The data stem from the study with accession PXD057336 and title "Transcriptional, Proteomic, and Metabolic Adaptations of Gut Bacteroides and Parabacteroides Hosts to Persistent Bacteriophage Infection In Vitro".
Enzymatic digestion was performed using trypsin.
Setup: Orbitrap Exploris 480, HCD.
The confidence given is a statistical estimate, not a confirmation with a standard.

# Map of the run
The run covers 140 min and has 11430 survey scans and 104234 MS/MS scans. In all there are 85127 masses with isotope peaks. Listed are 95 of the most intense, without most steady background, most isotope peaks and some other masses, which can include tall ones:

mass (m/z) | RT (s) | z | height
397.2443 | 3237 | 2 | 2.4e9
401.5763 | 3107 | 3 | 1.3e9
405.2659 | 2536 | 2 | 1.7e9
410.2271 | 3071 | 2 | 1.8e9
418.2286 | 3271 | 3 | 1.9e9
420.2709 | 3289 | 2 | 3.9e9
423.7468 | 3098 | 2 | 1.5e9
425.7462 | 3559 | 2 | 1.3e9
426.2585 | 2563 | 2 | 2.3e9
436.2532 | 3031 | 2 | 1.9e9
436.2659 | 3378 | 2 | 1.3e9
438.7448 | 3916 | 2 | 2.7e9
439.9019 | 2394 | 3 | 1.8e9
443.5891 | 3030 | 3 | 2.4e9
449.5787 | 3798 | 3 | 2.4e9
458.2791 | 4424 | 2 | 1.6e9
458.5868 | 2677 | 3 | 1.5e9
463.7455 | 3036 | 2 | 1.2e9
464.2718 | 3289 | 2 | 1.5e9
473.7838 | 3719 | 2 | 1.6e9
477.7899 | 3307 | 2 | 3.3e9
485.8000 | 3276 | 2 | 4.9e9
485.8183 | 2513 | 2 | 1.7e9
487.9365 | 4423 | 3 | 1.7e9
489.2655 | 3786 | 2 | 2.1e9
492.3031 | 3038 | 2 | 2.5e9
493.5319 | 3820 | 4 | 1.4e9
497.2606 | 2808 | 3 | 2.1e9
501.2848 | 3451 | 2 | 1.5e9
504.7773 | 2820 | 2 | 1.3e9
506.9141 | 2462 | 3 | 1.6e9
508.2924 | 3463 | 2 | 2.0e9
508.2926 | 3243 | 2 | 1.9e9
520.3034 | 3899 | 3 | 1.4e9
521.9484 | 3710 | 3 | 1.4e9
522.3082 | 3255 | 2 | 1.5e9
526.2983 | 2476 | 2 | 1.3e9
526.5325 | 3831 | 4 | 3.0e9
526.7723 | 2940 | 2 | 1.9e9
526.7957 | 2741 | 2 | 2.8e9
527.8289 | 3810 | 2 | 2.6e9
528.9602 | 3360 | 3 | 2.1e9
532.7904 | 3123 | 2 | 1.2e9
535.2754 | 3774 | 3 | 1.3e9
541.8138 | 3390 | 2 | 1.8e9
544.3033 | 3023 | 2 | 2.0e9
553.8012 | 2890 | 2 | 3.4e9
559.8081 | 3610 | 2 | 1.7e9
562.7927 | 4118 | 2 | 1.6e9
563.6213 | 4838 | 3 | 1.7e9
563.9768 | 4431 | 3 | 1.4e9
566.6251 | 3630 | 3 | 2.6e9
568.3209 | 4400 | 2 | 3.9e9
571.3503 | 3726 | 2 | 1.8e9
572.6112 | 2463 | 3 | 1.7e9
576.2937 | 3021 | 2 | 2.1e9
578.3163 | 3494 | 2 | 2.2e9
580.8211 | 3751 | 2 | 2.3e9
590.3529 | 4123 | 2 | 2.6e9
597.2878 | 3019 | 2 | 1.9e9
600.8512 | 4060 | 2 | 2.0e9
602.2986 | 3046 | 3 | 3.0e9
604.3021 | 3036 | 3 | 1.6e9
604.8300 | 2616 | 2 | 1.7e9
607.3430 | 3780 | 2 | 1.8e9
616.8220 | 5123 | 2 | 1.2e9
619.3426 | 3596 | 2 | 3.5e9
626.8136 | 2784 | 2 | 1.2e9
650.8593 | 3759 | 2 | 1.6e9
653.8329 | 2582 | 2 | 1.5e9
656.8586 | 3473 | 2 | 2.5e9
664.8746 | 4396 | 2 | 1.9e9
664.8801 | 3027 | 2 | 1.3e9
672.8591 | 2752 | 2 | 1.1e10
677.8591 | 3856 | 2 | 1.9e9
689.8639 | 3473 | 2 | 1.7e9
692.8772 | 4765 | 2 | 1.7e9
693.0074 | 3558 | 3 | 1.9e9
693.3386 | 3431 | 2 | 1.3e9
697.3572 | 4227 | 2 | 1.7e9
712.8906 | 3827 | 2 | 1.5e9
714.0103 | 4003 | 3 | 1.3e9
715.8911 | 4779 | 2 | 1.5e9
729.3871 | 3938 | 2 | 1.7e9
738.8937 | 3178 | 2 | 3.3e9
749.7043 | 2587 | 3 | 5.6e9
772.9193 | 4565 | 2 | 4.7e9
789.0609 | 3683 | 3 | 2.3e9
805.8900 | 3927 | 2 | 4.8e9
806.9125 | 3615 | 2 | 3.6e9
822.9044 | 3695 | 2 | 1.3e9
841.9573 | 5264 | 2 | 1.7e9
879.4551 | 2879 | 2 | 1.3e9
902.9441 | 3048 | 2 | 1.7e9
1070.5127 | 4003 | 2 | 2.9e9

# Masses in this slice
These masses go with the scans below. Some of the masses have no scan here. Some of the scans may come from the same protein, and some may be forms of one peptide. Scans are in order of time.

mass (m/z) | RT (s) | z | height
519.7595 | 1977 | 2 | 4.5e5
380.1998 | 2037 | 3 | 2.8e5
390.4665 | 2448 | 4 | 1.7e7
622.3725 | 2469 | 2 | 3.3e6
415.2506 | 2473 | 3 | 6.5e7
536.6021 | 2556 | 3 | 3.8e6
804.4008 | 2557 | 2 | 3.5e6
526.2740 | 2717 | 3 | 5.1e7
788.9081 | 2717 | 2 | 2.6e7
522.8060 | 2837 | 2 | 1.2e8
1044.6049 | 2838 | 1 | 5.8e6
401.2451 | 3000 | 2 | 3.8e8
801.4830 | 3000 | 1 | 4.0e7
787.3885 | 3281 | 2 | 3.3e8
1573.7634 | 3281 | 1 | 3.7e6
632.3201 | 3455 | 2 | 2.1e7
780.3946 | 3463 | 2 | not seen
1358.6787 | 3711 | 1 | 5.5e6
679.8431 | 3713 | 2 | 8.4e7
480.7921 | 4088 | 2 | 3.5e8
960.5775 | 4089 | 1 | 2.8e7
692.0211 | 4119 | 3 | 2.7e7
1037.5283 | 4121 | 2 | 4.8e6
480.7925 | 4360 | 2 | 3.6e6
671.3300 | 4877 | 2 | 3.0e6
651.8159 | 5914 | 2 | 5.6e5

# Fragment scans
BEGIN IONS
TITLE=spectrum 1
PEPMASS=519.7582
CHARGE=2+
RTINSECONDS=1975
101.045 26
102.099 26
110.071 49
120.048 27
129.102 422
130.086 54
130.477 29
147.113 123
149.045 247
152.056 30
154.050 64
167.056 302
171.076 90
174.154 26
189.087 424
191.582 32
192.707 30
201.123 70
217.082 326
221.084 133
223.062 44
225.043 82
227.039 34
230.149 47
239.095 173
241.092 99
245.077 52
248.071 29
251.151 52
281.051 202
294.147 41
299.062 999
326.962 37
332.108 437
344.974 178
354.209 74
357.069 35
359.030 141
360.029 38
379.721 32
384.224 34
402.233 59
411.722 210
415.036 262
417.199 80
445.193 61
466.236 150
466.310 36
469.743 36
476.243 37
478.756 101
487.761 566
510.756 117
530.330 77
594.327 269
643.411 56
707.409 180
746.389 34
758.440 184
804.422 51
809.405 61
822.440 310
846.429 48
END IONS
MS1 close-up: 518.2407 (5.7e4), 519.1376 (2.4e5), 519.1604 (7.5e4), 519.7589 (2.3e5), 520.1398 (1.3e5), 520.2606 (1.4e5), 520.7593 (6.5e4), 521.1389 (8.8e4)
Explained peaks:
- 147.113: y1 +K
- 294.147: y2 +M[Oxidation]
- 466.236: y4 +TA
- 594.327: y5 +K
- 707.409: y6 +I
- 354.209: y6^2
- 822.440: y7 +D
- 411.722: y7^2
- 476.243: y8^2 +E
- 217.082: b2 +SE
- 332.108: b3 +D
- 445.193: b4 +I
- 129.102: y1-18
- 130.086: y1-17
- 230.149: y2-64
- 402.233: y4-64
- 530.330: y5-64
- 643.411: y6-64
- 758.440: y7-64
- 804.422: y7-18
- 379.721: y7-64^2
- 189.087: a2
- 417.199: a4
- 487.761: prec-64^2
- 510.756: prec-18^2
Proposed peptides:
- SEDIKTAM[Oxidation]K | near certain
Source protein: GatB/YqeY domain-containing protein (DW712_08140, A0A3E4KP73, Bacteroides intestinalis)

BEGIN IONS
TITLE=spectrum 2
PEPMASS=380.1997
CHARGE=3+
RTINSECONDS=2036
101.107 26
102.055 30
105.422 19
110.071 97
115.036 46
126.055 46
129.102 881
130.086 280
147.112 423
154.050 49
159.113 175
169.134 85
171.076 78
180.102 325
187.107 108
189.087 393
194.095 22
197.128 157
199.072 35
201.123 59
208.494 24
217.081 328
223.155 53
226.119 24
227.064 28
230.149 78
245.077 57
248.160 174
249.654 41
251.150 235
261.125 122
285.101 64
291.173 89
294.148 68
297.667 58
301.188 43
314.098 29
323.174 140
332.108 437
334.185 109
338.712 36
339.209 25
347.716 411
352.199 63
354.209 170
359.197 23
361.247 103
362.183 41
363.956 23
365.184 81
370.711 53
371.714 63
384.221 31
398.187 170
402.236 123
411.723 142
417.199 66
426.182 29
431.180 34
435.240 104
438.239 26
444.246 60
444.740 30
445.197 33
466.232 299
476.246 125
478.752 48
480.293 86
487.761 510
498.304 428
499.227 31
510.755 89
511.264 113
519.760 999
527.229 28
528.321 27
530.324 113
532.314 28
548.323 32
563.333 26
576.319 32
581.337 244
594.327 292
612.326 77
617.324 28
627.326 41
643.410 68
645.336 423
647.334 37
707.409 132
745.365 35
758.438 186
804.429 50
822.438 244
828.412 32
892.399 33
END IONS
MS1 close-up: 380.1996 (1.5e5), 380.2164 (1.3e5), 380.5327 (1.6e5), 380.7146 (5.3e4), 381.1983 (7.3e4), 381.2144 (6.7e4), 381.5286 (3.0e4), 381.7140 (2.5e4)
Explained peaks:
- 147.112: y1 +K
- 294.148: y2 +M[Oxidation]
- 365.184: y3 +A
- 466.232: y4 +T
- 594.327: y5 +K
- 297.667: y5^2
- 707.409: y6 +I
- 354.209: y6^2
- 822.438: y7 +D
- 411.723: y7^2
- 476.246: y8^2 +E
- 519.760: y9^2 +S
- 187.107: b2 +VS
- 431.180: b4 +ED
- 129.102: y1-18
- 130.086: y1-17
- 230.149: y2-64
- 301.188: y3-64
- 402.236: y4-64
- 576.319: y5-18
- 643.410: y6-64
- 758.438: y7-64
- 804.429: y7-18
- 444.246: y8-64^2
- 487.761: y9-64^2
- 510.755: y9-18^2
- 159.113: a2
- 314.098: int SED-18
- 332.108: int SED
- 101.107: immonium K
- 102.055: immonium E
Proposed peptides:
- VSEDIKTAM[Oxidation]K via the M+1 peak | near certain
Source protein: GatB/YqeY domain-containing protein (DW712_08140, A0A3E4KP73, Bacteroides intestinalis)

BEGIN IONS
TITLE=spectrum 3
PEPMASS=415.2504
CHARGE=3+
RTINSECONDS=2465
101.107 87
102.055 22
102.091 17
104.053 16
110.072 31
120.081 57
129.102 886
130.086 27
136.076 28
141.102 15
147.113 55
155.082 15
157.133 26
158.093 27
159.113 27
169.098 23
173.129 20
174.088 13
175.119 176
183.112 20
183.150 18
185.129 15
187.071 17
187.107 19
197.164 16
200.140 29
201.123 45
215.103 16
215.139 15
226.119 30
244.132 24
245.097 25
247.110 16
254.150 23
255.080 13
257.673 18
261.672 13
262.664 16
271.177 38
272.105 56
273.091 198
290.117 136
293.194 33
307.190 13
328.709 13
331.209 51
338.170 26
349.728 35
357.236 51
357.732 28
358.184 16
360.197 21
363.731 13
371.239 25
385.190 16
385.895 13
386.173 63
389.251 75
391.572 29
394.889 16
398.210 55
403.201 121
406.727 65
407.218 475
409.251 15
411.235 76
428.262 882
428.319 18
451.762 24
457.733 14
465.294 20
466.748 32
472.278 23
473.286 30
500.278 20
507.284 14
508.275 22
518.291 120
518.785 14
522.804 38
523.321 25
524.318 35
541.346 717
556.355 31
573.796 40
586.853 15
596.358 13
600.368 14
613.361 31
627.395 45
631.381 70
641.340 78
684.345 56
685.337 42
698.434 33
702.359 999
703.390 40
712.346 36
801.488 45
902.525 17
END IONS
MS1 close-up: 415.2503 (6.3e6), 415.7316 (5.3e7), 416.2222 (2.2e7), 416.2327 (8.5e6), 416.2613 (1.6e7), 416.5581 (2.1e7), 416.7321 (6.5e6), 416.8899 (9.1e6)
Explained peaks:
- 175.119: y1 +R
- 389.251: y3 +TL
- 518.291: y4 +E
- 631.381: y5 +L
- 801.488: y7 +VA
- 465.294: y8^2 +K
- 522.804: y9^2 +D
- 586.853: y10^2 +K
- 391.572: y10^3
- 200.140: b2 +AK
- 613.361: b6
- 307.190: b6^2
- 363.731: b7^2 +L
- 158.093: y1-17
- 271.177: y2-17
- 371.239: y3-18
- 500.278: y4-18
- 183.112: b2-17
- 524.318: b5-18
- 262.664: b5-18^2
- 409.251: prec-18^3
- 101.107: immonium K
- 102.055: immonium E
Proposed peptides:
- AKDKVALETLR | very likely
Source protein: GatB/YqeY domain-containing protein (DW712_08140, A0A3E4KP73, Bacteroides intestinalis)

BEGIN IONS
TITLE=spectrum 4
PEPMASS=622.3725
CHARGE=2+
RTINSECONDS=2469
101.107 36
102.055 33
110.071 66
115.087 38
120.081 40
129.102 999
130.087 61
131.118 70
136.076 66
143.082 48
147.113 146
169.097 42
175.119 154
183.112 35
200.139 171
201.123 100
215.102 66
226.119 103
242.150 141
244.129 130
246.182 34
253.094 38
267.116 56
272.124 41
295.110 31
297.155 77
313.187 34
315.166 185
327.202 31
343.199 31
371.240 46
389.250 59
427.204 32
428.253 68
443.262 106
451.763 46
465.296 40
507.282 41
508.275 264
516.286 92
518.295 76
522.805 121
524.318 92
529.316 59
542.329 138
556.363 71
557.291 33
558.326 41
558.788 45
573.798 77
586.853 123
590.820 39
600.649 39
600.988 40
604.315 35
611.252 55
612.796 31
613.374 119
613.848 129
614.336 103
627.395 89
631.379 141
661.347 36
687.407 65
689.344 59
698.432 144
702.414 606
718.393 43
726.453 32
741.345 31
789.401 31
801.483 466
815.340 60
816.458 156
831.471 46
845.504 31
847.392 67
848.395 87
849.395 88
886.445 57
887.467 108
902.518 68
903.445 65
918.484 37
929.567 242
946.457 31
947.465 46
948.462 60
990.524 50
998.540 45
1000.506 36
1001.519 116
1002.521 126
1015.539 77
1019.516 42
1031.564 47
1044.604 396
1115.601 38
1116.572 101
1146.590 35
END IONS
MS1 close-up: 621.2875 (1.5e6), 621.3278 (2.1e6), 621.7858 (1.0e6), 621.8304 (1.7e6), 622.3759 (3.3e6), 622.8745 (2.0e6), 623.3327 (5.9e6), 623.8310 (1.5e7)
Same neutral mass as scan 3, at another charge and at about the same time. Recurring here: scan 3's y1, y3, y4, y5, y7, y8^2, y9^2 and y10^2.
Explained peaks:
- 175.119: y1 +R
- 389.250: y3 +TL
- 518.295: y4 +E
- 631.379: y5 +L
- 702.414: y6 +A
- 801.483: y7 +V
- 929.567: y8 +K
- 465.296: y8^2
- 1044.604: y9 +D
- 522.805: y9^2
- 586.853: y10^2 +K
- 200.139: b2 +AK
- 315.166: b3 +D
- 443.262: b4 +K
- 542.329: b5 +V
- 613.374: b6 +A
- 726.453: b7 +L
- 428.253: b8^2 +E
- 371.240: y3-18
- 343.199: y6-17^2
- 183.112: b2-17
- 297.155: b3-18
- 524.318: b5-18
- 101.107: immonium K
- 102.055: immonium E
Proposed peptides:
- AKDKVALETLR | near certain
Source protein: GatB/YqeY domain-containing protein (DW712_08140, A0A3E4KP73, Bacteroides intestinalis)
Probable second peptide in the scan: KLVNQGMIQGR, charge 2, m/z 622.35; its peaks: y6 661.347, y7 789.401, y8 903.445, y9 1002.521, y10 1115.601

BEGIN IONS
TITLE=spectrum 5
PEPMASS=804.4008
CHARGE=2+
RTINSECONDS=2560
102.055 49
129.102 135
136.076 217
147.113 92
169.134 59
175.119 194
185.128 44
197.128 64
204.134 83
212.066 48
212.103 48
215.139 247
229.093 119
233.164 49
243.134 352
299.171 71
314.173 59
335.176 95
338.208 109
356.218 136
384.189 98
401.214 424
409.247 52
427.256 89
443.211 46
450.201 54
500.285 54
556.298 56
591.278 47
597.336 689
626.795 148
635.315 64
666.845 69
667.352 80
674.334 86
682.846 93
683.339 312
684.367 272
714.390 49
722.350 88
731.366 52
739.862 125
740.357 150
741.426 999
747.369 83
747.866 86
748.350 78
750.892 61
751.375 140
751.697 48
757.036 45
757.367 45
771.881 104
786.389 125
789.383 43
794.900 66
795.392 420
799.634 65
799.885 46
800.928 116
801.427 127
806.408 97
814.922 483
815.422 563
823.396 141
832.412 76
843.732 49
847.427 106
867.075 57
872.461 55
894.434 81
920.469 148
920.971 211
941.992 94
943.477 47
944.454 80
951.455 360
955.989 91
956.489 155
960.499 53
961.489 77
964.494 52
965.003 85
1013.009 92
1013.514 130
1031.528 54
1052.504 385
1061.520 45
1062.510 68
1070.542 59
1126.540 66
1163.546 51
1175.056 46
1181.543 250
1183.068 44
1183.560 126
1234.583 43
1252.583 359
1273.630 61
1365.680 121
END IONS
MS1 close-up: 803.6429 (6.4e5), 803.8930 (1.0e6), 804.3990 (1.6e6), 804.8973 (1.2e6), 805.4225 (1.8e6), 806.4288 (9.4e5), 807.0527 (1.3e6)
Explained peaks:
- 147.113: y1 +K
- 204.134: y2 +G
- 335.176: y3 +M
- 450.201: y4 +D
- 635.315: y6 +GK
- 722.350: y7 +S
- 823.396: y8 +T
- 894.434: y9 +A
- 951.455: y10 +G
- 1052.504: y11 +T
- 1181.543: y12 +E
- 591.278: y12^2
- 1252.583: y13 +A
- 626.795: y13^2
- 1365.680: y14 +I
- 683.339: y14^2
- 243.134: b2 +EI
- 356.218: b3 +I
- 427.256: b4 +A
- 556.298: b5 +E
- 1273.630: b13
- 129.102: y1-18
- 1163.546: y12-18
- 1234.583: y13-18
- 674.334: y14-18^2
- 731.366: y15-17^2
- 338.208: b3-18
- 409.247: b4-18
- 102.055: a1
- 215.139: a2
- 795.392: prec-18^2
- 314.173: int IAE
Proposed peptides:
- EIIAETGATSGKDMGK | near certain
Source protein: GatB/YqeY domain-containing protein (DW712_08140, A0A3E4KP73, Bacteroides intestinalis)

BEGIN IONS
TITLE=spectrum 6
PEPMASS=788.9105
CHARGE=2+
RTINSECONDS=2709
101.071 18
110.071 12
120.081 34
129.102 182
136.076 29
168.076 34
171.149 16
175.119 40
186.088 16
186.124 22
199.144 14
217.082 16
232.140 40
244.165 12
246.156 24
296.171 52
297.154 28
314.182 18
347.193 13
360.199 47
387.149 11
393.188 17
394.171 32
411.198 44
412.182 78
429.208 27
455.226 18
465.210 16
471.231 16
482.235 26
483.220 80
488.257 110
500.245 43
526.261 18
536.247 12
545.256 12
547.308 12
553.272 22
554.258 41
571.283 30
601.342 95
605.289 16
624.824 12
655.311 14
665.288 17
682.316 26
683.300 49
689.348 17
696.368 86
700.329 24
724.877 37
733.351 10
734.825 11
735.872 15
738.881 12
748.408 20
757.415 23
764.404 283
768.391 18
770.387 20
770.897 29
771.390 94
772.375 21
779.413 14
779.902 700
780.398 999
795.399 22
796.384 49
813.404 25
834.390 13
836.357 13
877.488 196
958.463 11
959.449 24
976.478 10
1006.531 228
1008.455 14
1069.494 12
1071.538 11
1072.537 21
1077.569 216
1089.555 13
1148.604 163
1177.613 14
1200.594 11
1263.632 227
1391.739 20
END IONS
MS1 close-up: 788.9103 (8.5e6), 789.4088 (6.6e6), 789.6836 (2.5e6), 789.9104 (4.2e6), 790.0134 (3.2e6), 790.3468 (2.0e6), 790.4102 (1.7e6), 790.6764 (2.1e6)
Explained peaks:
- 175.119: y1 +R
- 232.140: y2 +G
- 360.199: y3 +Q
- 488.257: y4 +Q
- 601.342: y5 +I
- 764.404: y6 +Y
- 877.488: y7 +I
- 1006.531: y8 +E
- 1077.569: y9 +A
- 1148.604: y10 +A
- 1263.632: y11 +D
- 1391.739: y12 +K
- 696.368: y12^2
- 724.877: y13^2 +G
- 186.088: b2 +QG
- 314.182: b3 +K
- 429.208: b4 +D
- 500.245: b5 +A
- 571.283: b6 +A
- 700.329: b7 +E
- 813.404: b8 +I
- 976.478: b9 +Y
- 1089.555: b10 +I
- 471.231: y4-17
- 168.076: b2-18
- 296.171: b3-18
- 297.154: b3-17
- 411.198: b4-18
- 412.182: b4-17
- 482.235: b5-18
- 483.220: b5-17
- 553.272: b6-18
- 554.258: b6-17
- 682.316: b7-18
- 683.300: b7-17
- 795.399: b8-18
- 796.384: b8-17
- 958.463: b9-18
- 959.449: b9-17
- 1071.538: b10-18
- 1072.537: b10-17
- 1200.594: b11-17
- 101.071: a1
- 779.902: prec-18^2
- 780.398: prec-17^2
- 186.124: int GK
- 387.149: int DAAE
- 136.076: immonium Y
Proposed peptides:
- QGKDAAEIYIQQGR | near certain
Source protein: GatB/YqeY domain-containing protein (DW712_08140, A0A3E4KP73, Bacteroides intestinalis)

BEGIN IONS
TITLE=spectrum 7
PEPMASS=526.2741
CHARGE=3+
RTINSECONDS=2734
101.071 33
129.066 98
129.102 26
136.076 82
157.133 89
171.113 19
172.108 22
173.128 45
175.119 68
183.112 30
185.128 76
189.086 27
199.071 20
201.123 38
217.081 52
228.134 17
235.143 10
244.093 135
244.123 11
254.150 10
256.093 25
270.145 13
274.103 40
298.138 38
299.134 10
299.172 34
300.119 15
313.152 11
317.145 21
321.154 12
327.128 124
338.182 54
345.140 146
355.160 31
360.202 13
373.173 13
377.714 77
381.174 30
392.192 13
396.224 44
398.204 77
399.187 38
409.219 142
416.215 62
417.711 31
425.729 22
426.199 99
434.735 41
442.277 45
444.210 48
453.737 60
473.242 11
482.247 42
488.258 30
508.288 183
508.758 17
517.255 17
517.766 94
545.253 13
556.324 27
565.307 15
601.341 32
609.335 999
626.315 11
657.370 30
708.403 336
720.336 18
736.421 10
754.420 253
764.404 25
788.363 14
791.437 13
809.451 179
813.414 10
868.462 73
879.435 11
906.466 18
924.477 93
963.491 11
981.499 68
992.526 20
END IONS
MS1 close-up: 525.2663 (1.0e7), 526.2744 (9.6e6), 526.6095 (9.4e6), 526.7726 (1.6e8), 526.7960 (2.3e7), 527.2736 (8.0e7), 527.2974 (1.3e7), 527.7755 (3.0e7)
The same neutral mass as scan 6, in a different charge state and at about the same time. Shared peaks include scan 6's b8, y1, y3, y4, y5 and y6.
Explained peaks:
- 175.119: y1 +R
- 360.202: y3 +QG
- 488.258: y4 +Q
- 601.341: y5 +I
- 764.404: y6 +Y
- 813.414: b8
- 398.204: b8-18^2
- 101.071: a1
- 136.076: immonium Y
Proposed peptides:
- QGKDAAEIYIQQGR | very likely
Source protein: GatB/YqeY domain-containing protein (DW712_08140, A0A3E4KP73, Bacteroides intestinalis)
Probable second peptide in the scan: AGDTVTVAYR, charge 2, m/z 526.77; its peaks: b2 129.066, b3 244.093, y2 338.182, b4 345.140, y3 409.219, b5 444.210, y4 508.288, b6 545.253, y5 609.335, y6 708.403, y7 809.451, y8 924.477, y9 981.499

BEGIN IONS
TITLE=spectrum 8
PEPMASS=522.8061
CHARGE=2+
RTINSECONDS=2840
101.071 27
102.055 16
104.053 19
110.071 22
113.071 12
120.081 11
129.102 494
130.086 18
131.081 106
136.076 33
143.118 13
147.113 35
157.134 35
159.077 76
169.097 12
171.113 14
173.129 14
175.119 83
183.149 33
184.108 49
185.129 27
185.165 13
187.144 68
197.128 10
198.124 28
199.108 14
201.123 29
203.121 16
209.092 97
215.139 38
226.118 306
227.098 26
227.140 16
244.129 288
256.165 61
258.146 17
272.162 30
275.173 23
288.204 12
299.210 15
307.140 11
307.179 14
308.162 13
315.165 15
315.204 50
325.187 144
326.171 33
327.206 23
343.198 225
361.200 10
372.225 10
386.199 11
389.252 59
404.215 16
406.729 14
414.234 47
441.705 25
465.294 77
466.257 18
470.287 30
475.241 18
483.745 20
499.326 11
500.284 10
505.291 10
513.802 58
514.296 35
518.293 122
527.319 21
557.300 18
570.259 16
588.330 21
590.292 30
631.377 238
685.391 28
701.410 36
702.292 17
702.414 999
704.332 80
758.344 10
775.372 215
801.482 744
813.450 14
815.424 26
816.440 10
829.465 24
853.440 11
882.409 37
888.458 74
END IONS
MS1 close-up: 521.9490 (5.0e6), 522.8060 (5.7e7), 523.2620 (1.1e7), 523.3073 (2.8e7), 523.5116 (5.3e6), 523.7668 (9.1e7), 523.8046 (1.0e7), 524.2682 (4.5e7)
Relative to scan 3, this peptide measures about 199.13 Da lighter. Shared peaks include that scan's y1, y3, y4, y5, y7 and y8^2. Shifted by that mass: that scan's b6 to 414.234 (b4 here).
Explained peaks:
- 175.119: y1 +R
- 288.204: y2 +L
- 389.252: y3 +T
- 518.293: y4 +E
- 631.377: y5 +L
- 702.414: y6 +A
- 801.482: y7 +V
- 465.294: y8^2 +K
- 244.129: b2 +DK
- 343.198: b3 +V
- 414.234: b4 +A
- 527.319: b5 +L
- 372.225: y3-17
- 500.284: y4-18
- 685.391: y6-17
- 226.118: b2-18
- 325.187: b3-18
- 326.171: b3-17
- 199.108: b4-17^2
- 315.204: a3
- 499.326: a5
- 513.802: prec-18^2
- 514.296: prec-17^2
- 143.118: int VA-28
- 157.134: int AL-28
- 171.113: int VA
- 185.129: int AL
- 187.144: int TL-28
- 197.128: int TL-18
- 215.139: int TL
- 299.210: int KVA
- 102.055: immonium E
Proposed peptides:
- DKVALETLR | near certain
Source protein: GatB/YqeY domain-containing protein (DW712_08140, A0A3E4KP73, Bacteroides intestinalis)
Probable second peptide in the scan: SAIANWEQK, charge 2, m/z 523.77; its peaks: y1 147.113, b2 159.077, b3 272.162, y2 275.173, y3 404.215, y4 590.292, y5 704.332, y6 775.372, y7 888.458

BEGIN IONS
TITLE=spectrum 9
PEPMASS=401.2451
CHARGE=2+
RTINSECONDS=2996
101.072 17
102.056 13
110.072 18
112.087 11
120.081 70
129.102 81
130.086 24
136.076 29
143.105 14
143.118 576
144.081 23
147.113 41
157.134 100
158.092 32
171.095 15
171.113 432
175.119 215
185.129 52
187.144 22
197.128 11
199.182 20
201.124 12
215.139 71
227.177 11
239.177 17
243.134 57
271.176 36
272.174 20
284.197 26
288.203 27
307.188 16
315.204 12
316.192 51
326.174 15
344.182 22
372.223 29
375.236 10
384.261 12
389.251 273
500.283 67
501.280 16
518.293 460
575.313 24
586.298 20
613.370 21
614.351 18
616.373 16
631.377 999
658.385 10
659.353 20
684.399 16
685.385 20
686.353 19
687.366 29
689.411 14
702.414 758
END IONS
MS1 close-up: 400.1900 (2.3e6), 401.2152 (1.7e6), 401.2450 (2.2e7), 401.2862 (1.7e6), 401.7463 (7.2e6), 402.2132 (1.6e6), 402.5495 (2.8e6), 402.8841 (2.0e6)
Relative to scan 8, the neutral mass is about 243.12 Da lighter. Recurring here: scan 8's y1, y2, y3, y4, y5 and y6. Shifted by that mass: scan 8's b4 to 171.113 (b2 here), b5 to 284.197 (b3 here).
Explained peaks:
- 175.119: y1 +R
- 288.203: y2 +L
- 389.251: y3 +T
- 518.293: y4 +E
- 631.377: y5 +L
- 316.192: y5^2
- 702.414: y6 +A
- 171.113: b2 +VA
- 284.197: b3 +L
- 158.092: y1-17
- 271.176: y2-17
- 372.223: y3-17
- 500.283: y4-18
- 613.370: y5-18
- 614.351: y5-17
- 307.188: y5-18^2
- 684.399: y6-18
- 685.385: y6-17
- 143.118: a2
- 157.134: int AL-28
- 185.129: int AL
- 187.144: int TL-28
- 197.128: int TL-18
- 215.139: int TL
- 243.134: int LE
- 344.182: int LET
- 102.056: immonium E
- 112.087: immonium R-17
Proposed peptides:
- VALETLR | near certain
Source protein: GatB/YqeY domain-containing protein (DW712_08140, A0A3E4KP73, Bacteroides intestinalis)

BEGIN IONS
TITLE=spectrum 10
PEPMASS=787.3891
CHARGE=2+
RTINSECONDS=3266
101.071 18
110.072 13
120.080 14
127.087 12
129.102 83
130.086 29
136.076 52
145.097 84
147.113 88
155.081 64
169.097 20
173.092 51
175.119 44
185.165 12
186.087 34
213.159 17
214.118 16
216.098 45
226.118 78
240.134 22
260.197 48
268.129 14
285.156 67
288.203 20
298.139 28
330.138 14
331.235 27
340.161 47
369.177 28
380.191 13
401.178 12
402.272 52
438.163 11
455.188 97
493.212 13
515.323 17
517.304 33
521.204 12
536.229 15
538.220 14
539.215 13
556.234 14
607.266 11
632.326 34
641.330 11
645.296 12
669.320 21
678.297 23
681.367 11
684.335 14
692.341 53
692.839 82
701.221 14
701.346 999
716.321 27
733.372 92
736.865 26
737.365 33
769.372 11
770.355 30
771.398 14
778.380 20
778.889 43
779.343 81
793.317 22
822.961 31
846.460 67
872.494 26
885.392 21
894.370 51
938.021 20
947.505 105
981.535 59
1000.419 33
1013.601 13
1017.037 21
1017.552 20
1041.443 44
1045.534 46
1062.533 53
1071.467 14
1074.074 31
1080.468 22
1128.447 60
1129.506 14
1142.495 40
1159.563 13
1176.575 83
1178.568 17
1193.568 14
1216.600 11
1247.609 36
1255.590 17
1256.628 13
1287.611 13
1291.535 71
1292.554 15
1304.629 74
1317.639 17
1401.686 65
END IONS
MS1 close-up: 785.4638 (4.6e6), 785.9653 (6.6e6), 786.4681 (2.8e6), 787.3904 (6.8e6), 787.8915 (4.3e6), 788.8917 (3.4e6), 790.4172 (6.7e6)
Explained peaks:
- 147.113: y1 +K
- 260.197: y2 +L
- 331.235: y3 +A
- 402.272: y4 +A
- 632.326: y6 +DD
- 733.372: y7 +T
- 846.460: y8 +L
- 947.505: y9 +T
- 1062.533: y10 +D
- 1176.575: y11 +N
- 1247.609: y12 +A
- 1304.629: y13 +G
- 1401.686: y14 +P
- 701.346: y14^2
- 736.865: y15^2 +A
- 173.092: b2 +TA
- 129.102: y1-18
- 130.086: y1-17
- 1287.611: y13-17
- 692.341: y14-18^2
- 692.839: y14-17^2
- 155.081: b2-18
- 380.191: b5-18
- 145.097: a2
- 778.380: prec-18^2
- 169.097: int AP
- 186.087: int AN
- 226.118: int APG
- 340.161: int PGAN
- 455.188: int PGAND
- 556.234: int PGANDT
- 737.365: y15^2 13C
Proposed peptides:
- TAPGANDTLTDDAALK | near certain
Source protein: GatB/YqeY domain-containing protein (DW712_08140, A0A3E4KP73, Bacteroides intestinalis)

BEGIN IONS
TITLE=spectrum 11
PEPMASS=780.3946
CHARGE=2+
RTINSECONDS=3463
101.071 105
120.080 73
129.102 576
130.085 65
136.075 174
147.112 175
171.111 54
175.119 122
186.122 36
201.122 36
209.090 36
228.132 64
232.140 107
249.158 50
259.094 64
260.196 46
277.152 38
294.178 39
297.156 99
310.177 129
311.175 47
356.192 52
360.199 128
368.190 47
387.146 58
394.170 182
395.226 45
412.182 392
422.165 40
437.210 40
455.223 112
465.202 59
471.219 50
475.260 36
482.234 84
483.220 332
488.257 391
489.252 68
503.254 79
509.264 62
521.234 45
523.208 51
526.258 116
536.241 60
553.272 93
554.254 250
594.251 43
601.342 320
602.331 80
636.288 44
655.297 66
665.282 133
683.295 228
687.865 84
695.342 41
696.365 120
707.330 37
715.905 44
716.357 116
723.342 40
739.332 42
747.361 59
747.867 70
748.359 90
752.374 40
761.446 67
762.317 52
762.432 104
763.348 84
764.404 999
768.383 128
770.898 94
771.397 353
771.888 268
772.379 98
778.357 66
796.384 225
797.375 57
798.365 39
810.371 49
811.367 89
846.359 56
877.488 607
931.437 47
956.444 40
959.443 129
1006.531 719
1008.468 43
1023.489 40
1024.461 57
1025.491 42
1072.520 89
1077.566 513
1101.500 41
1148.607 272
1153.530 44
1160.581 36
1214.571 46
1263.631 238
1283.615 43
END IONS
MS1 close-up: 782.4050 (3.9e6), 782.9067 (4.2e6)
Relative to scan 7, this peptide measures about 17.03 Da lighter. Recurring here: that scan's y1, y3, y4, y5 and y6. Moved by the same mass: that scan's b8 to 796.384.
Explained peaks:
- 175.119: y1 +R
- 232.140: y2 +G
- 360.199: y3 +Q
- 488.257: y4 +Q
- 601.342: y5 +I
- 764.404: y6 +Y
- 877.488: y7 +I
- 1006.531: y8 +E
- 1077.566: y9 +A
- 1148.607: y10 +A
- 1263.631: y11 +D
- 696.365: y12^2 +K
- 297.156: b3 +[Gln->pyro-Glu]-QGK
- 412.182: b4 +D
- 483.220: b5 +A
- 554.254: b6 +A
- 683.295: b7 +E
- 796.384: b8 +I
- 959.443: b9 +Y
- 1072.520: b10 +I
- 716.357: y13-17^2
- 394.170: b4-18
- 536.241: b6-18
- 665.282: b7-18
- 471.219: b9-18^2
- 455.223: a5
- 526.258: a6
- 768.383: a8
- 771.888: prec-17^2
- 186.122: int GK
- 249.158: int IY-28
- 277.152: int IY
- 101.071: immonium Q
- 136.075: immonium Y
Proposed peptides:
- [Gln->pyro-Glu]-QGKDAAEIYIQQGR | near certain
Source protein: GatB/YqeY domain-containing protein (DW712_08140, A0A3E4KP73, Bacteroides intestinalis)

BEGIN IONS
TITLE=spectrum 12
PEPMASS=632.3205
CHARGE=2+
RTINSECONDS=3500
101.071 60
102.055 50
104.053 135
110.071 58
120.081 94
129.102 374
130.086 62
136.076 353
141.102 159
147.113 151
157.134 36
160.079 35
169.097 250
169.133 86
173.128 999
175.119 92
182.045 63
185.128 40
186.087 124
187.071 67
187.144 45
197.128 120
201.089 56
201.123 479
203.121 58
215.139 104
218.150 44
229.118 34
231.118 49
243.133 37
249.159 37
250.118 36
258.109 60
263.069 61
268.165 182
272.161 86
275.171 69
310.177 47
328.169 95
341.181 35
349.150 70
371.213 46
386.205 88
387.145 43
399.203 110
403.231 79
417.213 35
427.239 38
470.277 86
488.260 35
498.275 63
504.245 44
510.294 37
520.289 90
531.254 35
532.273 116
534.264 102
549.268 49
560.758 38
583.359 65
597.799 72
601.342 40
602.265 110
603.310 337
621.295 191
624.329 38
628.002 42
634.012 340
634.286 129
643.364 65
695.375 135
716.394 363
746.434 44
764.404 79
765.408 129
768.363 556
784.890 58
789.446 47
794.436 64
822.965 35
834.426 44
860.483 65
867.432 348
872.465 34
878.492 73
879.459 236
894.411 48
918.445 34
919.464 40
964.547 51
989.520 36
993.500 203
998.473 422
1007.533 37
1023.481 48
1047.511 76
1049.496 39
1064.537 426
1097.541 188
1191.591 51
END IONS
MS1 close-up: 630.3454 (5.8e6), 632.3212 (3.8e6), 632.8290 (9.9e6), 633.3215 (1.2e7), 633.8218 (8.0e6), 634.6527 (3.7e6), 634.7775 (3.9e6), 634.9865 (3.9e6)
Compared with scan 7, this peptide measures about 313.17 Da lighter. Shared peaks include scan 7's y1, y4, y5 and y6.
Explained peaks:
- 175.119: y1 +R
- 488.260: y4 +QQG
- 601.342: y5 +I
- 764.404: y6 +Y
- 187.071: b2 +DA
- 258.109: b3 +A
- 101.071: immonium Q
- 102.055: immonium E
- 136.076: immonium Y
Proposed peptides:
- DAAEIYIQQGR | very likely
Source protein: GatB/YqeY domain-containing protein (DW712_08140, A0A3E4KP73, Bacteroides intestinalis)
Probable second peptide in the scan: APVMVFSGTNSR, charge 2, m/z 633.32; its peaks: b2 169.097, b3 268.165, b5 498.275, y5 534.264, y6 621.295, y7 768.363, y8 867.432, y9 998.473, y10 1097.541

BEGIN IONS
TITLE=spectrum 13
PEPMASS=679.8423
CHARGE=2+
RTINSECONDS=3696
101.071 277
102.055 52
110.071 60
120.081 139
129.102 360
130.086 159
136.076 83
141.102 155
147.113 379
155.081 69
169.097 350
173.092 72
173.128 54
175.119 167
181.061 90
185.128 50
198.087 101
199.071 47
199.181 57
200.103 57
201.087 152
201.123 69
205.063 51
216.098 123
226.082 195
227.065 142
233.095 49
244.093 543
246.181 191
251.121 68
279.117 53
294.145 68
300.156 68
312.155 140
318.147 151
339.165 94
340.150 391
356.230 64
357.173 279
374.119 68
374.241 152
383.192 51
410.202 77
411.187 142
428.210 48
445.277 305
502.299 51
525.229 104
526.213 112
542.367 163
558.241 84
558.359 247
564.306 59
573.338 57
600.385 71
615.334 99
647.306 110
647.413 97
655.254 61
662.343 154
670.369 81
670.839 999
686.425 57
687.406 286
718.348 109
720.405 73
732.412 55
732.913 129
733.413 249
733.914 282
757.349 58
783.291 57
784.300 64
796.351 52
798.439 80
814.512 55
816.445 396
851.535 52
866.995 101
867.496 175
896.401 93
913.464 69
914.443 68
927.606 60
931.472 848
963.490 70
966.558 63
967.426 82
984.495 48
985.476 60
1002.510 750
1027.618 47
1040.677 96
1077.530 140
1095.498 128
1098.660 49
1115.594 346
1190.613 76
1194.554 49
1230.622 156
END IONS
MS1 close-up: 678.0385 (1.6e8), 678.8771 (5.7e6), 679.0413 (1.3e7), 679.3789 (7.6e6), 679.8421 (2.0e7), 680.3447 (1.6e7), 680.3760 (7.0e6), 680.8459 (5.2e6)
Explained peaks:
- 147.113: y1 +K
- 246.181: y2 +V
- 374.241: y3 +Q
- 445.277: y4 +A
- 558.359: y5 +L
- 687.406: y6 +E
- 816.445: y7 +E
- 931.472: y8 +D
- 1002.510: y9 +A
- 1115.594: y10 +L
- 1230.622: y11 +D
- 244.093: b2 +QD
- 357.173: b3 +L
- 428.210: b4 +A
- 129.102: y1-18
- 130.086: y1-17
- 356.230: y3-18
- 798.439: y7-18
- 913.464: y8-18
- 914.443: y8-17
- 984.495: y9-18
- 985.476: y9-17
- 226.082: b2-18
- 227.065: b2-17
- 339.165: b3-18
- 340.150: b3-17
- 410.202: b4-18
- 411.187: b4-17
- 525.229: b5-18
- 526.213: b5-17
- 655.254: b6-17
- 784.300: b7-17
- 896.401: b8-18
- 1095.498: b10-18
- 1194.554: b11-18
- 101.071: a1
- 216.098: a2
- 670.839: prec-18^2
- 185.128: int LA
- 200.103: int AQ
- 300.156: int DLA
- 374.119: int DEE
- 102.055: immonium E
Proposed peptides:
- QDLADEELAQVK | near certain
Source protein: GatB/YqeY domain-containing protein (DW712_08140, A0A3E4KP73, Bacteroides intestinalis)

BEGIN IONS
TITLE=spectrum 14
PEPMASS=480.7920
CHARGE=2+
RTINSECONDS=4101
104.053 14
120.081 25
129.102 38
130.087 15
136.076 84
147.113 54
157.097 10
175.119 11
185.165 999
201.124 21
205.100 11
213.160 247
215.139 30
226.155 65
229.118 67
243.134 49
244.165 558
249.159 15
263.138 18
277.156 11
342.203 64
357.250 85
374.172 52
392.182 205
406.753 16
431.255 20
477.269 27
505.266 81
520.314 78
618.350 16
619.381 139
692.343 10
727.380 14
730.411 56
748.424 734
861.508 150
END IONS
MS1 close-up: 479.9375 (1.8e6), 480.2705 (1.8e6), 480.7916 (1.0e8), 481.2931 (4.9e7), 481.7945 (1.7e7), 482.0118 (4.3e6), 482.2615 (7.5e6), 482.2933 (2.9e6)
Explained peaks:
- 147.113: y1 +K
- 244.165: y2 +P
- 357.250: y3 +L
- 520.314: y4 +Y
- 619.381: y5 +V
- 748.424: y6 +E
- 861.508: y7 +I
- 431.255: y7^2
- 213.160: b2 +VI
- 342.203: b3 +E
- 129.102: y1-18
- 130.087: y1-17
- 226.155: y2-18
- 730.411: y6-18
- 185.165: a2
- 201.124: int EV-28
- 215.139: int IE-28
- 229.118: int EV
- 243.134: int IE
- 249.159: int YL-28
- 263.138: int VY
- 277.156: int YL
- 374.172: int EVY-18
- 392.182: int EVY
- 505.266: int IEVY
- 136.076: immonium Y
Proposed peptides:
- VIEVYLPK | near certain
Source protein: GatB/YqeY domain-containing protein (DW712_08140, A0A3E4KP73, Bacteroides intestinalis)

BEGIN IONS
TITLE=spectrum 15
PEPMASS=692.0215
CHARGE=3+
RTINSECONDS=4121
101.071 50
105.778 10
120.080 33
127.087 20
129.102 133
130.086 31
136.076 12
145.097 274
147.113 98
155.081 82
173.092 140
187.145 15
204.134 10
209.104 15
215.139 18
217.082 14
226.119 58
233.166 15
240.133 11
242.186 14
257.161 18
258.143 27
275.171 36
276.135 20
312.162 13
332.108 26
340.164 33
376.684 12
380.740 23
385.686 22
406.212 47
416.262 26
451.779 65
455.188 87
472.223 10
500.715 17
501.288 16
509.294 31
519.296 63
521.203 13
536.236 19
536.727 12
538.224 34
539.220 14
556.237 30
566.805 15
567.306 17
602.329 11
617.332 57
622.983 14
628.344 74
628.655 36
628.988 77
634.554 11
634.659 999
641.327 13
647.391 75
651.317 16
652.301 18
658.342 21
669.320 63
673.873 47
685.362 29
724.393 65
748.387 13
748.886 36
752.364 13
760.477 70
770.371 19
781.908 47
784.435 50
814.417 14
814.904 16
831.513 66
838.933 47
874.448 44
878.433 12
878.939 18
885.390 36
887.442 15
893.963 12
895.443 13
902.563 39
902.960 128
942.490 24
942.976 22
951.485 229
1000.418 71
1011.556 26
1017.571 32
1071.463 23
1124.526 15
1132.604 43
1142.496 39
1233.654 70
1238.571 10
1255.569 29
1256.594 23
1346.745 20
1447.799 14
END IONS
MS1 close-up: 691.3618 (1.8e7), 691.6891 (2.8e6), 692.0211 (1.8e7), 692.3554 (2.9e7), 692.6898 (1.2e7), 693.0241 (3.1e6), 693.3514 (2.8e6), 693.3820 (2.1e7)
Relative to scan 10, the neutral mass is about 500.28 Da heavier. Shared peaks include scan 10's b2 and y1. Moved by the same mass: scan 10's y2 to 760.477 (y6 here), y3 to 831.513 (y7 here), y6 to 1132.604 (y10 here), y7 to 1233.654 (y11 here), y8 to 1346.745 (y12 here).
Explained peaks:
- 147.113: y1 +K
- 275.171: y2 +Q
- 406.212: y3 +M
- 519.296: y4 +I
- 647.391: y5 +K
- 760.477: y6 +L
- 380.740: y6^2
- 831.513: y7 +A
- 416.262: y7^2
- 451.779: y8^2 +A
- 1017.571: y9 +D
- 509.294: y9^2
- 1132.604: y10 +D
- 566.805: y10^2
- 1233.654: y11 +T
- 617.332: y11^2
- 1346.745: y12 +L
- 673.873: y12^2
- 724.393: y13^2 +T
- 781.908: y14^2 +D
- 838.933: y15^2 +N
- 874.448: y16^2 +A
- 902.960: y17^2 +G
- 951.485: y18^2 +P
- 634.659: y18^3
- 658.342: y19^3 +A
- 173.092: b2 +TA
- 129.102: y1-18
- 130.086: y1-17
- 257.161: y2-18
- 258.143: y2-17
- 501.288: y4-18
- 893.963: y17-18^2
- 942.490: y18-18^2
- 942.976: y18-17^2
- 155.081: b2-18
- 145.097: a2
- 187.145: int TL-28
- 215.139: int TL
- 217.082: int DT
- 226.119: int APG
- 242.186: int LK
- 332.108: int TDD
- 340.164: int PGAN
- 455.188: int PGAND
- 556.237: int PGANDT
- 101.071: immonium Q
- 567.306: y10^2 13C
Proposed peptides:
- TAPGANDTLTDDAALKIMQK | near certain
Source protein: GatB/YqeY domain-containing protein (DW712_08140, A0A3E4KP73, Bacteroides intestinalis)

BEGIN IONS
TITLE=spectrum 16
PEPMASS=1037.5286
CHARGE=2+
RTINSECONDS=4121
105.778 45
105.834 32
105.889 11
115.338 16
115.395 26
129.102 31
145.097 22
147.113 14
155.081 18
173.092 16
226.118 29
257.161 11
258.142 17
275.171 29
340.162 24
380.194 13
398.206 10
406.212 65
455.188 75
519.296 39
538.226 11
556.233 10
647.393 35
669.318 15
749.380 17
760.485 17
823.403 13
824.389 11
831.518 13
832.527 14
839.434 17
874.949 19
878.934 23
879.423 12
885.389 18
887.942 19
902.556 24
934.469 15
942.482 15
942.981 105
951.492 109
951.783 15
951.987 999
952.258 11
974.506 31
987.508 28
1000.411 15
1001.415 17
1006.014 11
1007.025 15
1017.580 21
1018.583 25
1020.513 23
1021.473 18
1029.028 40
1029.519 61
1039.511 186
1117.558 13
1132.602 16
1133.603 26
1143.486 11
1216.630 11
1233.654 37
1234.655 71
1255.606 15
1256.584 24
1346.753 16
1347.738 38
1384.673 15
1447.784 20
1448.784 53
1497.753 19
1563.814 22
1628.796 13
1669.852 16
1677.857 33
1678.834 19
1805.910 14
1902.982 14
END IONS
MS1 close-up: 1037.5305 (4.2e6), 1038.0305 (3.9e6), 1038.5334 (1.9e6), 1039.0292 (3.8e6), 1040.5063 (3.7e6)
Same neutral mass as scan 15, at another charge and at about the same time. The peaks in common include that scan's y5, y6, y7, y9, y10, y11, y12 and y18^2.
Explained peaks:
- 147.113: y1 +K
- 275.171: y2 +Q
- 406.212: y3 +M
- 519.296: y4 +I
- 647.393: y5 +K
- 760.485: y6 +L
- 831.518: y7 +A
- 902.556: y8 +A
- 1017.580: y9 +D
- 1132.602: y10 +D
- 1233.654: y11 +T
- 1346.753: y12 +L
- 1447.784: y13 +T
- 951.492: y18^2
- 173.092: b2 +TA
- 398.206: b5 +PGA
- 129.102: y1-18
- 257.161: y2-18
- 258.142: y2-17
- 1216.630: y11-17
- 942.482: y18-18^2
- 942.981: y18-17^2
- 155.081: b2-18
- 380.194: b5-18
- 823.403: b9-18
- 824.389: b9-17
- 145.097: a2
- 1029.028: prec-17^2
- 226.118: int APG
- 340.162: int PGAN
- 455.188: int PGAND
- 832.527: y7 13C
- 1018.583: y9 13C
Proposed peptides:
- TAPGANDTLTDDAALKIMQK | near certain
Source protein: GatB/YqeY domain-containing protein (DW712_08140, A0A3E4KP73, Bacteroides intestinalis)

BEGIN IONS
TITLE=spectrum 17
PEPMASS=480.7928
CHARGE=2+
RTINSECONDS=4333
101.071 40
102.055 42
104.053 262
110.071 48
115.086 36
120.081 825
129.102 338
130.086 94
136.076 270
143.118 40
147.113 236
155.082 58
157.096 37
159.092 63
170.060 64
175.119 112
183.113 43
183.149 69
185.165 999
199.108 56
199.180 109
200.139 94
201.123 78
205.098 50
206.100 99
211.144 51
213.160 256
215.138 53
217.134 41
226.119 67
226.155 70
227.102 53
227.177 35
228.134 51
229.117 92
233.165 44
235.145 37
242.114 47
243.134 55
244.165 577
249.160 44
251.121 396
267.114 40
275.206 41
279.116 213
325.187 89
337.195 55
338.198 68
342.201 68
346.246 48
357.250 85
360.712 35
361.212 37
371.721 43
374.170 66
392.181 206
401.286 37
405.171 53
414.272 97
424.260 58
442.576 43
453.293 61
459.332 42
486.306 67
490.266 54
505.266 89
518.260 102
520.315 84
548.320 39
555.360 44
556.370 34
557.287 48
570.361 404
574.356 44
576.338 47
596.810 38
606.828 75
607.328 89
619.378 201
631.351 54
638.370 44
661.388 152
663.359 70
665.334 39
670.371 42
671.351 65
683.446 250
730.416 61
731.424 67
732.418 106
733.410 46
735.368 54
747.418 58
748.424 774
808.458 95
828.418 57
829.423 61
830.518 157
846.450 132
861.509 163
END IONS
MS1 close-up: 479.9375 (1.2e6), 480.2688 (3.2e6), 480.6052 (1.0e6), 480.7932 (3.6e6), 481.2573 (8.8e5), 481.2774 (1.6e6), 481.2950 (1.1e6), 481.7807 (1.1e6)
Same precursor as scan 14, but 4 min later. Recurring here: scan 14's b3, y1, y2, y3, y4, y5, y6 and y7.
Explained peaks:
- 147.113: y1 +K
- 244.165: y2 +P
- 357.250: y3 +L
- 520.315: y4 +Y
- 619.378: y5 +V
- 748.424: y6 +E
- 861.509: y7 +I
- 213.160: b2 +VI
- 342.201: b3 +E
- 129.102: y1-18
- 130.086: y1-17
- 226.155: y2-18
- 730.416: y6-18
- 185.165: a2
- 374.170: int EVY-18
- 392.181: int EVY
- 505.266: int IEVY
- 102.055: immonium E
- 136.076: immonium Y
Proposed peptides:
- VIEVYLPK | near certain
Source protein: GatB/YqeY domain-containing protein (DW712_08140, A0A3E4KP73, Bacteroides intestinalis)

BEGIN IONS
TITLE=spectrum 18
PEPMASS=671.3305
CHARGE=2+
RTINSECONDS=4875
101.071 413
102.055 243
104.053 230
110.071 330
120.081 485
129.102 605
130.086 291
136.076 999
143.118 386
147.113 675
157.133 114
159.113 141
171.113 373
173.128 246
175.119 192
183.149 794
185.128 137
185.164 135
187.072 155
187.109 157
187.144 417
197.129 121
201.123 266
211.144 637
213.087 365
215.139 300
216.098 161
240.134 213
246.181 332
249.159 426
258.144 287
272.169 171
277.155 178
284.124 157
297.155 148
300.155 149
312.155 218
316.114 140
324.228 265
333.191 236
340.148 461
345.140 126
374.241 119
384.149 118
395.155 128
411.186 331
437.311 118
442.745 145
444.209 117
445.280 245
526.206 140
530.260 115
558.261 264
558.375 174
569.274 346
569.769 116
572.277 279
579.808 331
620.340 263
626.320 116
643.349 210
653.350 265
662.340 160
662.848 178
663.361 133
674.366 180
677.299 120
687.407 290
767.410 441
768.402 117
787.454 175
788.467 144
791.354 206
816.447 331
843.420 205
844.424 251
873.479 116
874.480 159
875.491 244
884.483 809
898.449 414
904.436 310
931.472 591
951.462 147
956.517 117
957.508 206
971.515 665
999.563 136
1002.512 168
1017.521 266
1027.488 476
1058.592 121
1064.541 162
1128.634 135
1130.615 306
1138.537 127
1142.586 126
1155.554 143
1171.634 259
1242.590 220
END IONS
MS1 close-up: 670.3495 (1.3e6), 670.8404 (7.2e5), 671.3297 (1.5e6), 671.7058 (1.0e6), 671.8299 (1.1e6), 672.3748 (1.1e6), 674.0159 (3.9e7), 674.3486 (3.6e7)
Compared with scan 13, this peptide measures about 17.02 Da lighter. Shared peaks include that scan's y1, y2, y3, y4, y6, y7, y8 and y9. Moved by the same mass: scan 13's b3 to 340.148, b4 to 411.186.
Explained peaks:
- 147.113: y1 +K
- 246.181: y2 +V
- 374.241: y3 +Q
- 445.280: y4 +A
- 687.407: y6 +EL
- 816.447: y7 +E
- 931.472: y8 +D
- 1002.512: y9 +A
- 340.148: b3 +Q[Ammonia-loss]DL
- 411.186: b4 +A
- 526.206: b5 +D
- 129.102: y1-18
- 130.086: y1-17
- 312.155: a3
- 101.071: immonium Q
- 102.055: immonium E
Proposed peptides:
- Q[Ammonia-loss]DLADEELAQVK | likely
Source protein: GatB/YqeY domain-containing protein (DW712_08140, A0A3E4KP73, Bacteroides intestinalis), if the peptide is right

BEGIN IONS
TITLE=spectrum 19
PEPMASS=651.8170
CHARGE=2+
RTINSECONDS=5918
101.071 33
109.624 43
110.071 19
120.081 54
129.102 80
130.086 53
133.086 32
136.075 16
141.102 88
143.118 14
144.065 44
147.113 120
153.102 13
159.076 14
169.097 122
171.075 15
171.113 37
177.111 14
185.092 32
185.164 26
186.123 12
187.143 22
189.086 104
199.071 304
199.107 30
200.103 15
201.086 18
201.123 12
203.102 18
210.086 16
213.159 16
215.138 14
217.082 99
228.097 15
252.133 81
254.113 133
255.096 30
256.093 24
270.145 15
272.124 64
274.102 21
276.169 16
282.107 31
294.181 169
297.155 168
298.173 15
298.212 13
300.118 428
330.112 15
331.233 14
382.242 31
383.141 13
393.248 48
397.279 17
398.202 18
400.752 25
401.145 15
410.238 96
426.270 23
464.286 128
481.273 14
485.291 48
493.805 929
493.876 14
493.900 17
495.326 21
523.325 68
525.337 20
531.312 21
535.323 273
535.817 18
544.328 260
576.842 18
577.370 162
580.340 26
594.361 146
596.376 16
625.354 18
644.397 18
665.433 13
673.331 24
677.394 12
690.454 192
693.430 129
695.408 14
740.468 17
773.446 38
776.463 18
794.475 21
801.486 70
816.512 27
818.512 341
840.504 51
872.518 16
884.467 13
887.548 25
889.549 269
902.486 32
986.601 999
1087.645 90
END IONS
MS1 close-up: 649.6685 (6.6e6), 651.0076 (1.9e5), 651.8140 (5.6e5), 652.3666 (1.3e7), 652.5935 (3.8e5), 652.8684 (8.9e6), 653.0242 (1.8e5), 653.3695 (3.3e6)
Explained peaks:
- 147.113: y1 +K
- 331.233: y3 +AL
- 531.312: y5 +EA
- 644.397: y6 +L
- 773.446: y7 +E
- 902.486: y8 +E
- 330.112: b3 +[Gln->pyro-Glu]-QMS
- 401.145: b4 +A
- 129.102: y1-18
- 130.086: y1-17
- 884.467: y8-18
- 383.141: b4-18
- 101.071: immonium Q
Proposed peptides:
- [Gln->pyro-Glu]-QMSAEELEAALK | very likely
Source protein: GatB/YqeY domain-containing protein (DW712_08140, A0A3E4KP73, Bacteroides intestinalis)
Probable second peptide in the scan: DTTPAQIIAVFK, charge 2, m/z 652.37; its peaks: b2 217.082, y2 294.181, y3 393.248, y4 464.286, y5 577.370, y6 690.454, y7 818.512, y8 889.549, y9 986.601, y10 1087.645

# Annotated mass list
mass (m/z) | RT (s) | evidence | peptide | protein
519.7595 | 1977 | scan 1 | SEDIKTAM[Oxidation]K | GatB/YqeY domain-containing protein (A0A3E4KP73)
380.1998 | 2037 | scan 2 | VSEDIKTAM[Oxidation]K via the M+1 peak | GatB/YqeY domain-containing protein (A0A3E4KP73)
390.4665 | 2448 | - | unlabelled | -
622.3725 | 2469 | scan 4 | AKDKVALETLR | GatB/YqeY domain-containing protein (A0A3E4KP73)
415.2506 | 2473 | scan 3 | AKDKVALETLR | GatB/YqeY domain-containing protein (A0A3E4KP73)
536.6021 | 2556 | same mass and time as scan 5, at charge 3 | EIIAETGATSGKDMGK | GatB/YqeY domain-containing protein (A0A3E4KP73)
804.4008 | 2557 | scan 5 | EIIAETGATSGKDMGK | GatB/YqeY domain-containing protein (A0A3E4KP73)
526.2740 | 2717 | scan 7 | QGKDAAEIYIQQGR | GatB/YqeY domain-containing protein (A0A3E4KP73)
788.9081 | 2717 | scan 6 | QGKDAAEIYIQQGR | GatB/YqeY domain-containing protein (A0A3E4KP73)
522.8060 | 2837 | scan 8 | DKVALETLR | GatB/YqeY domain-containing protein (A0A3E4KP73)
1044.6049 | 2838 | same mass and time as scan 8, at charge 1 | DKVALETLR | GatB/YqeY domain-containing protein (A0A3E4KP73)
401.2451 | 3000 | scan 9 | VALETLR | GatB/YqeY domain-containing protein (A0A3E4KP73)
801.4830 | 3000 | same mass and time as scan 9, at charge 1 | VALETLR | GatB/YqeY domain-containing protein (A0A3E4KP73)
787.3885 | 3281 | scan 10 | TAPGANDTLTDDAALK | GatB/YqeY domain-containing protein (A0A3E4KP73)
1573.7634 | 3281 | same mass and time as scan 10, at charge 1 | TAPGANDTLTDDAALK | GatB/YqeY domain-containing protein (A0A3E4KP73)
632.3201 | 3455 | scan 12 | DAAEIYIQQGR | GatB/YqeY domain-containing protein (A0A3E4KP73)
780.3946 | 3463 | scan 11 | [Gln->pyro-Glu]-QGKDAAEIYIQQGR | GatB/YqeY domain-containing protein (A0A3E4KP73)
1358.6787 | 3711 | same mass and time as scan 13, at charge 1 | QDLADEELAQVK | GatB/YqeY domain-containing protein (A0A3E4KP73)
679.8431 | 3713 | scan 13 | QDLADEELAQVK | GatB/YqeY domain-containing protein (A0A3E4KP73)
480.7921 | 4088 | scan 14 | VIEVYLPK | GatB/YqeY domain-containing protein (A0A3E4KP73)
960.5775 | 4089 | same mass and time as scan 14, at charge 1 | VIEVYLPK | GatB/YqeY domain-containing protein (A0A3E4KP73)
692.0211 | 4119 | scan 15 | TAPGANDTLTDDAALKIMQK | GatB/YqeY domain-containing protein (A0A3E4KP73)
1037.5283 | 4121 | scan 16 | TAPGANDTLTDDAALKIMQK | GatB/YqeY domain-containing protein (A0A3E4KP73)
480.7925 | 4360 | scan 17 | VIEVYLPK | GatB/YqeY domain-containing protein (A0A3E4KP73)
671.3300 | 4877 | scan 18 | Q[Ammonia-loss]DLADEELAQVK (uncertain) | GatB/YqeY domain-containing protein (A0A3E4KP73), if the peptide is right
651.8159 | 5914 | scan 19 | [Gln->pyro-Glu]-QMSAEELEAALK | GatB/YqeY domain-containing protein (A0A3E4KP73)

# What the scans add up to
- Scans 1, 2, 3, 4, 5, 6, 7, 8, 9, 10, 11, 12, 13, 14, 15, 16, 17 and 19: 13 peptides of GatB/YqeY domain-containing protein (DW712_08140, A0A3E4KP73, Bacteroides intestinalis). These scans cover residues 7-27, 38-57 and 61-122 of its 149 residues. Scan 18 may belong here too.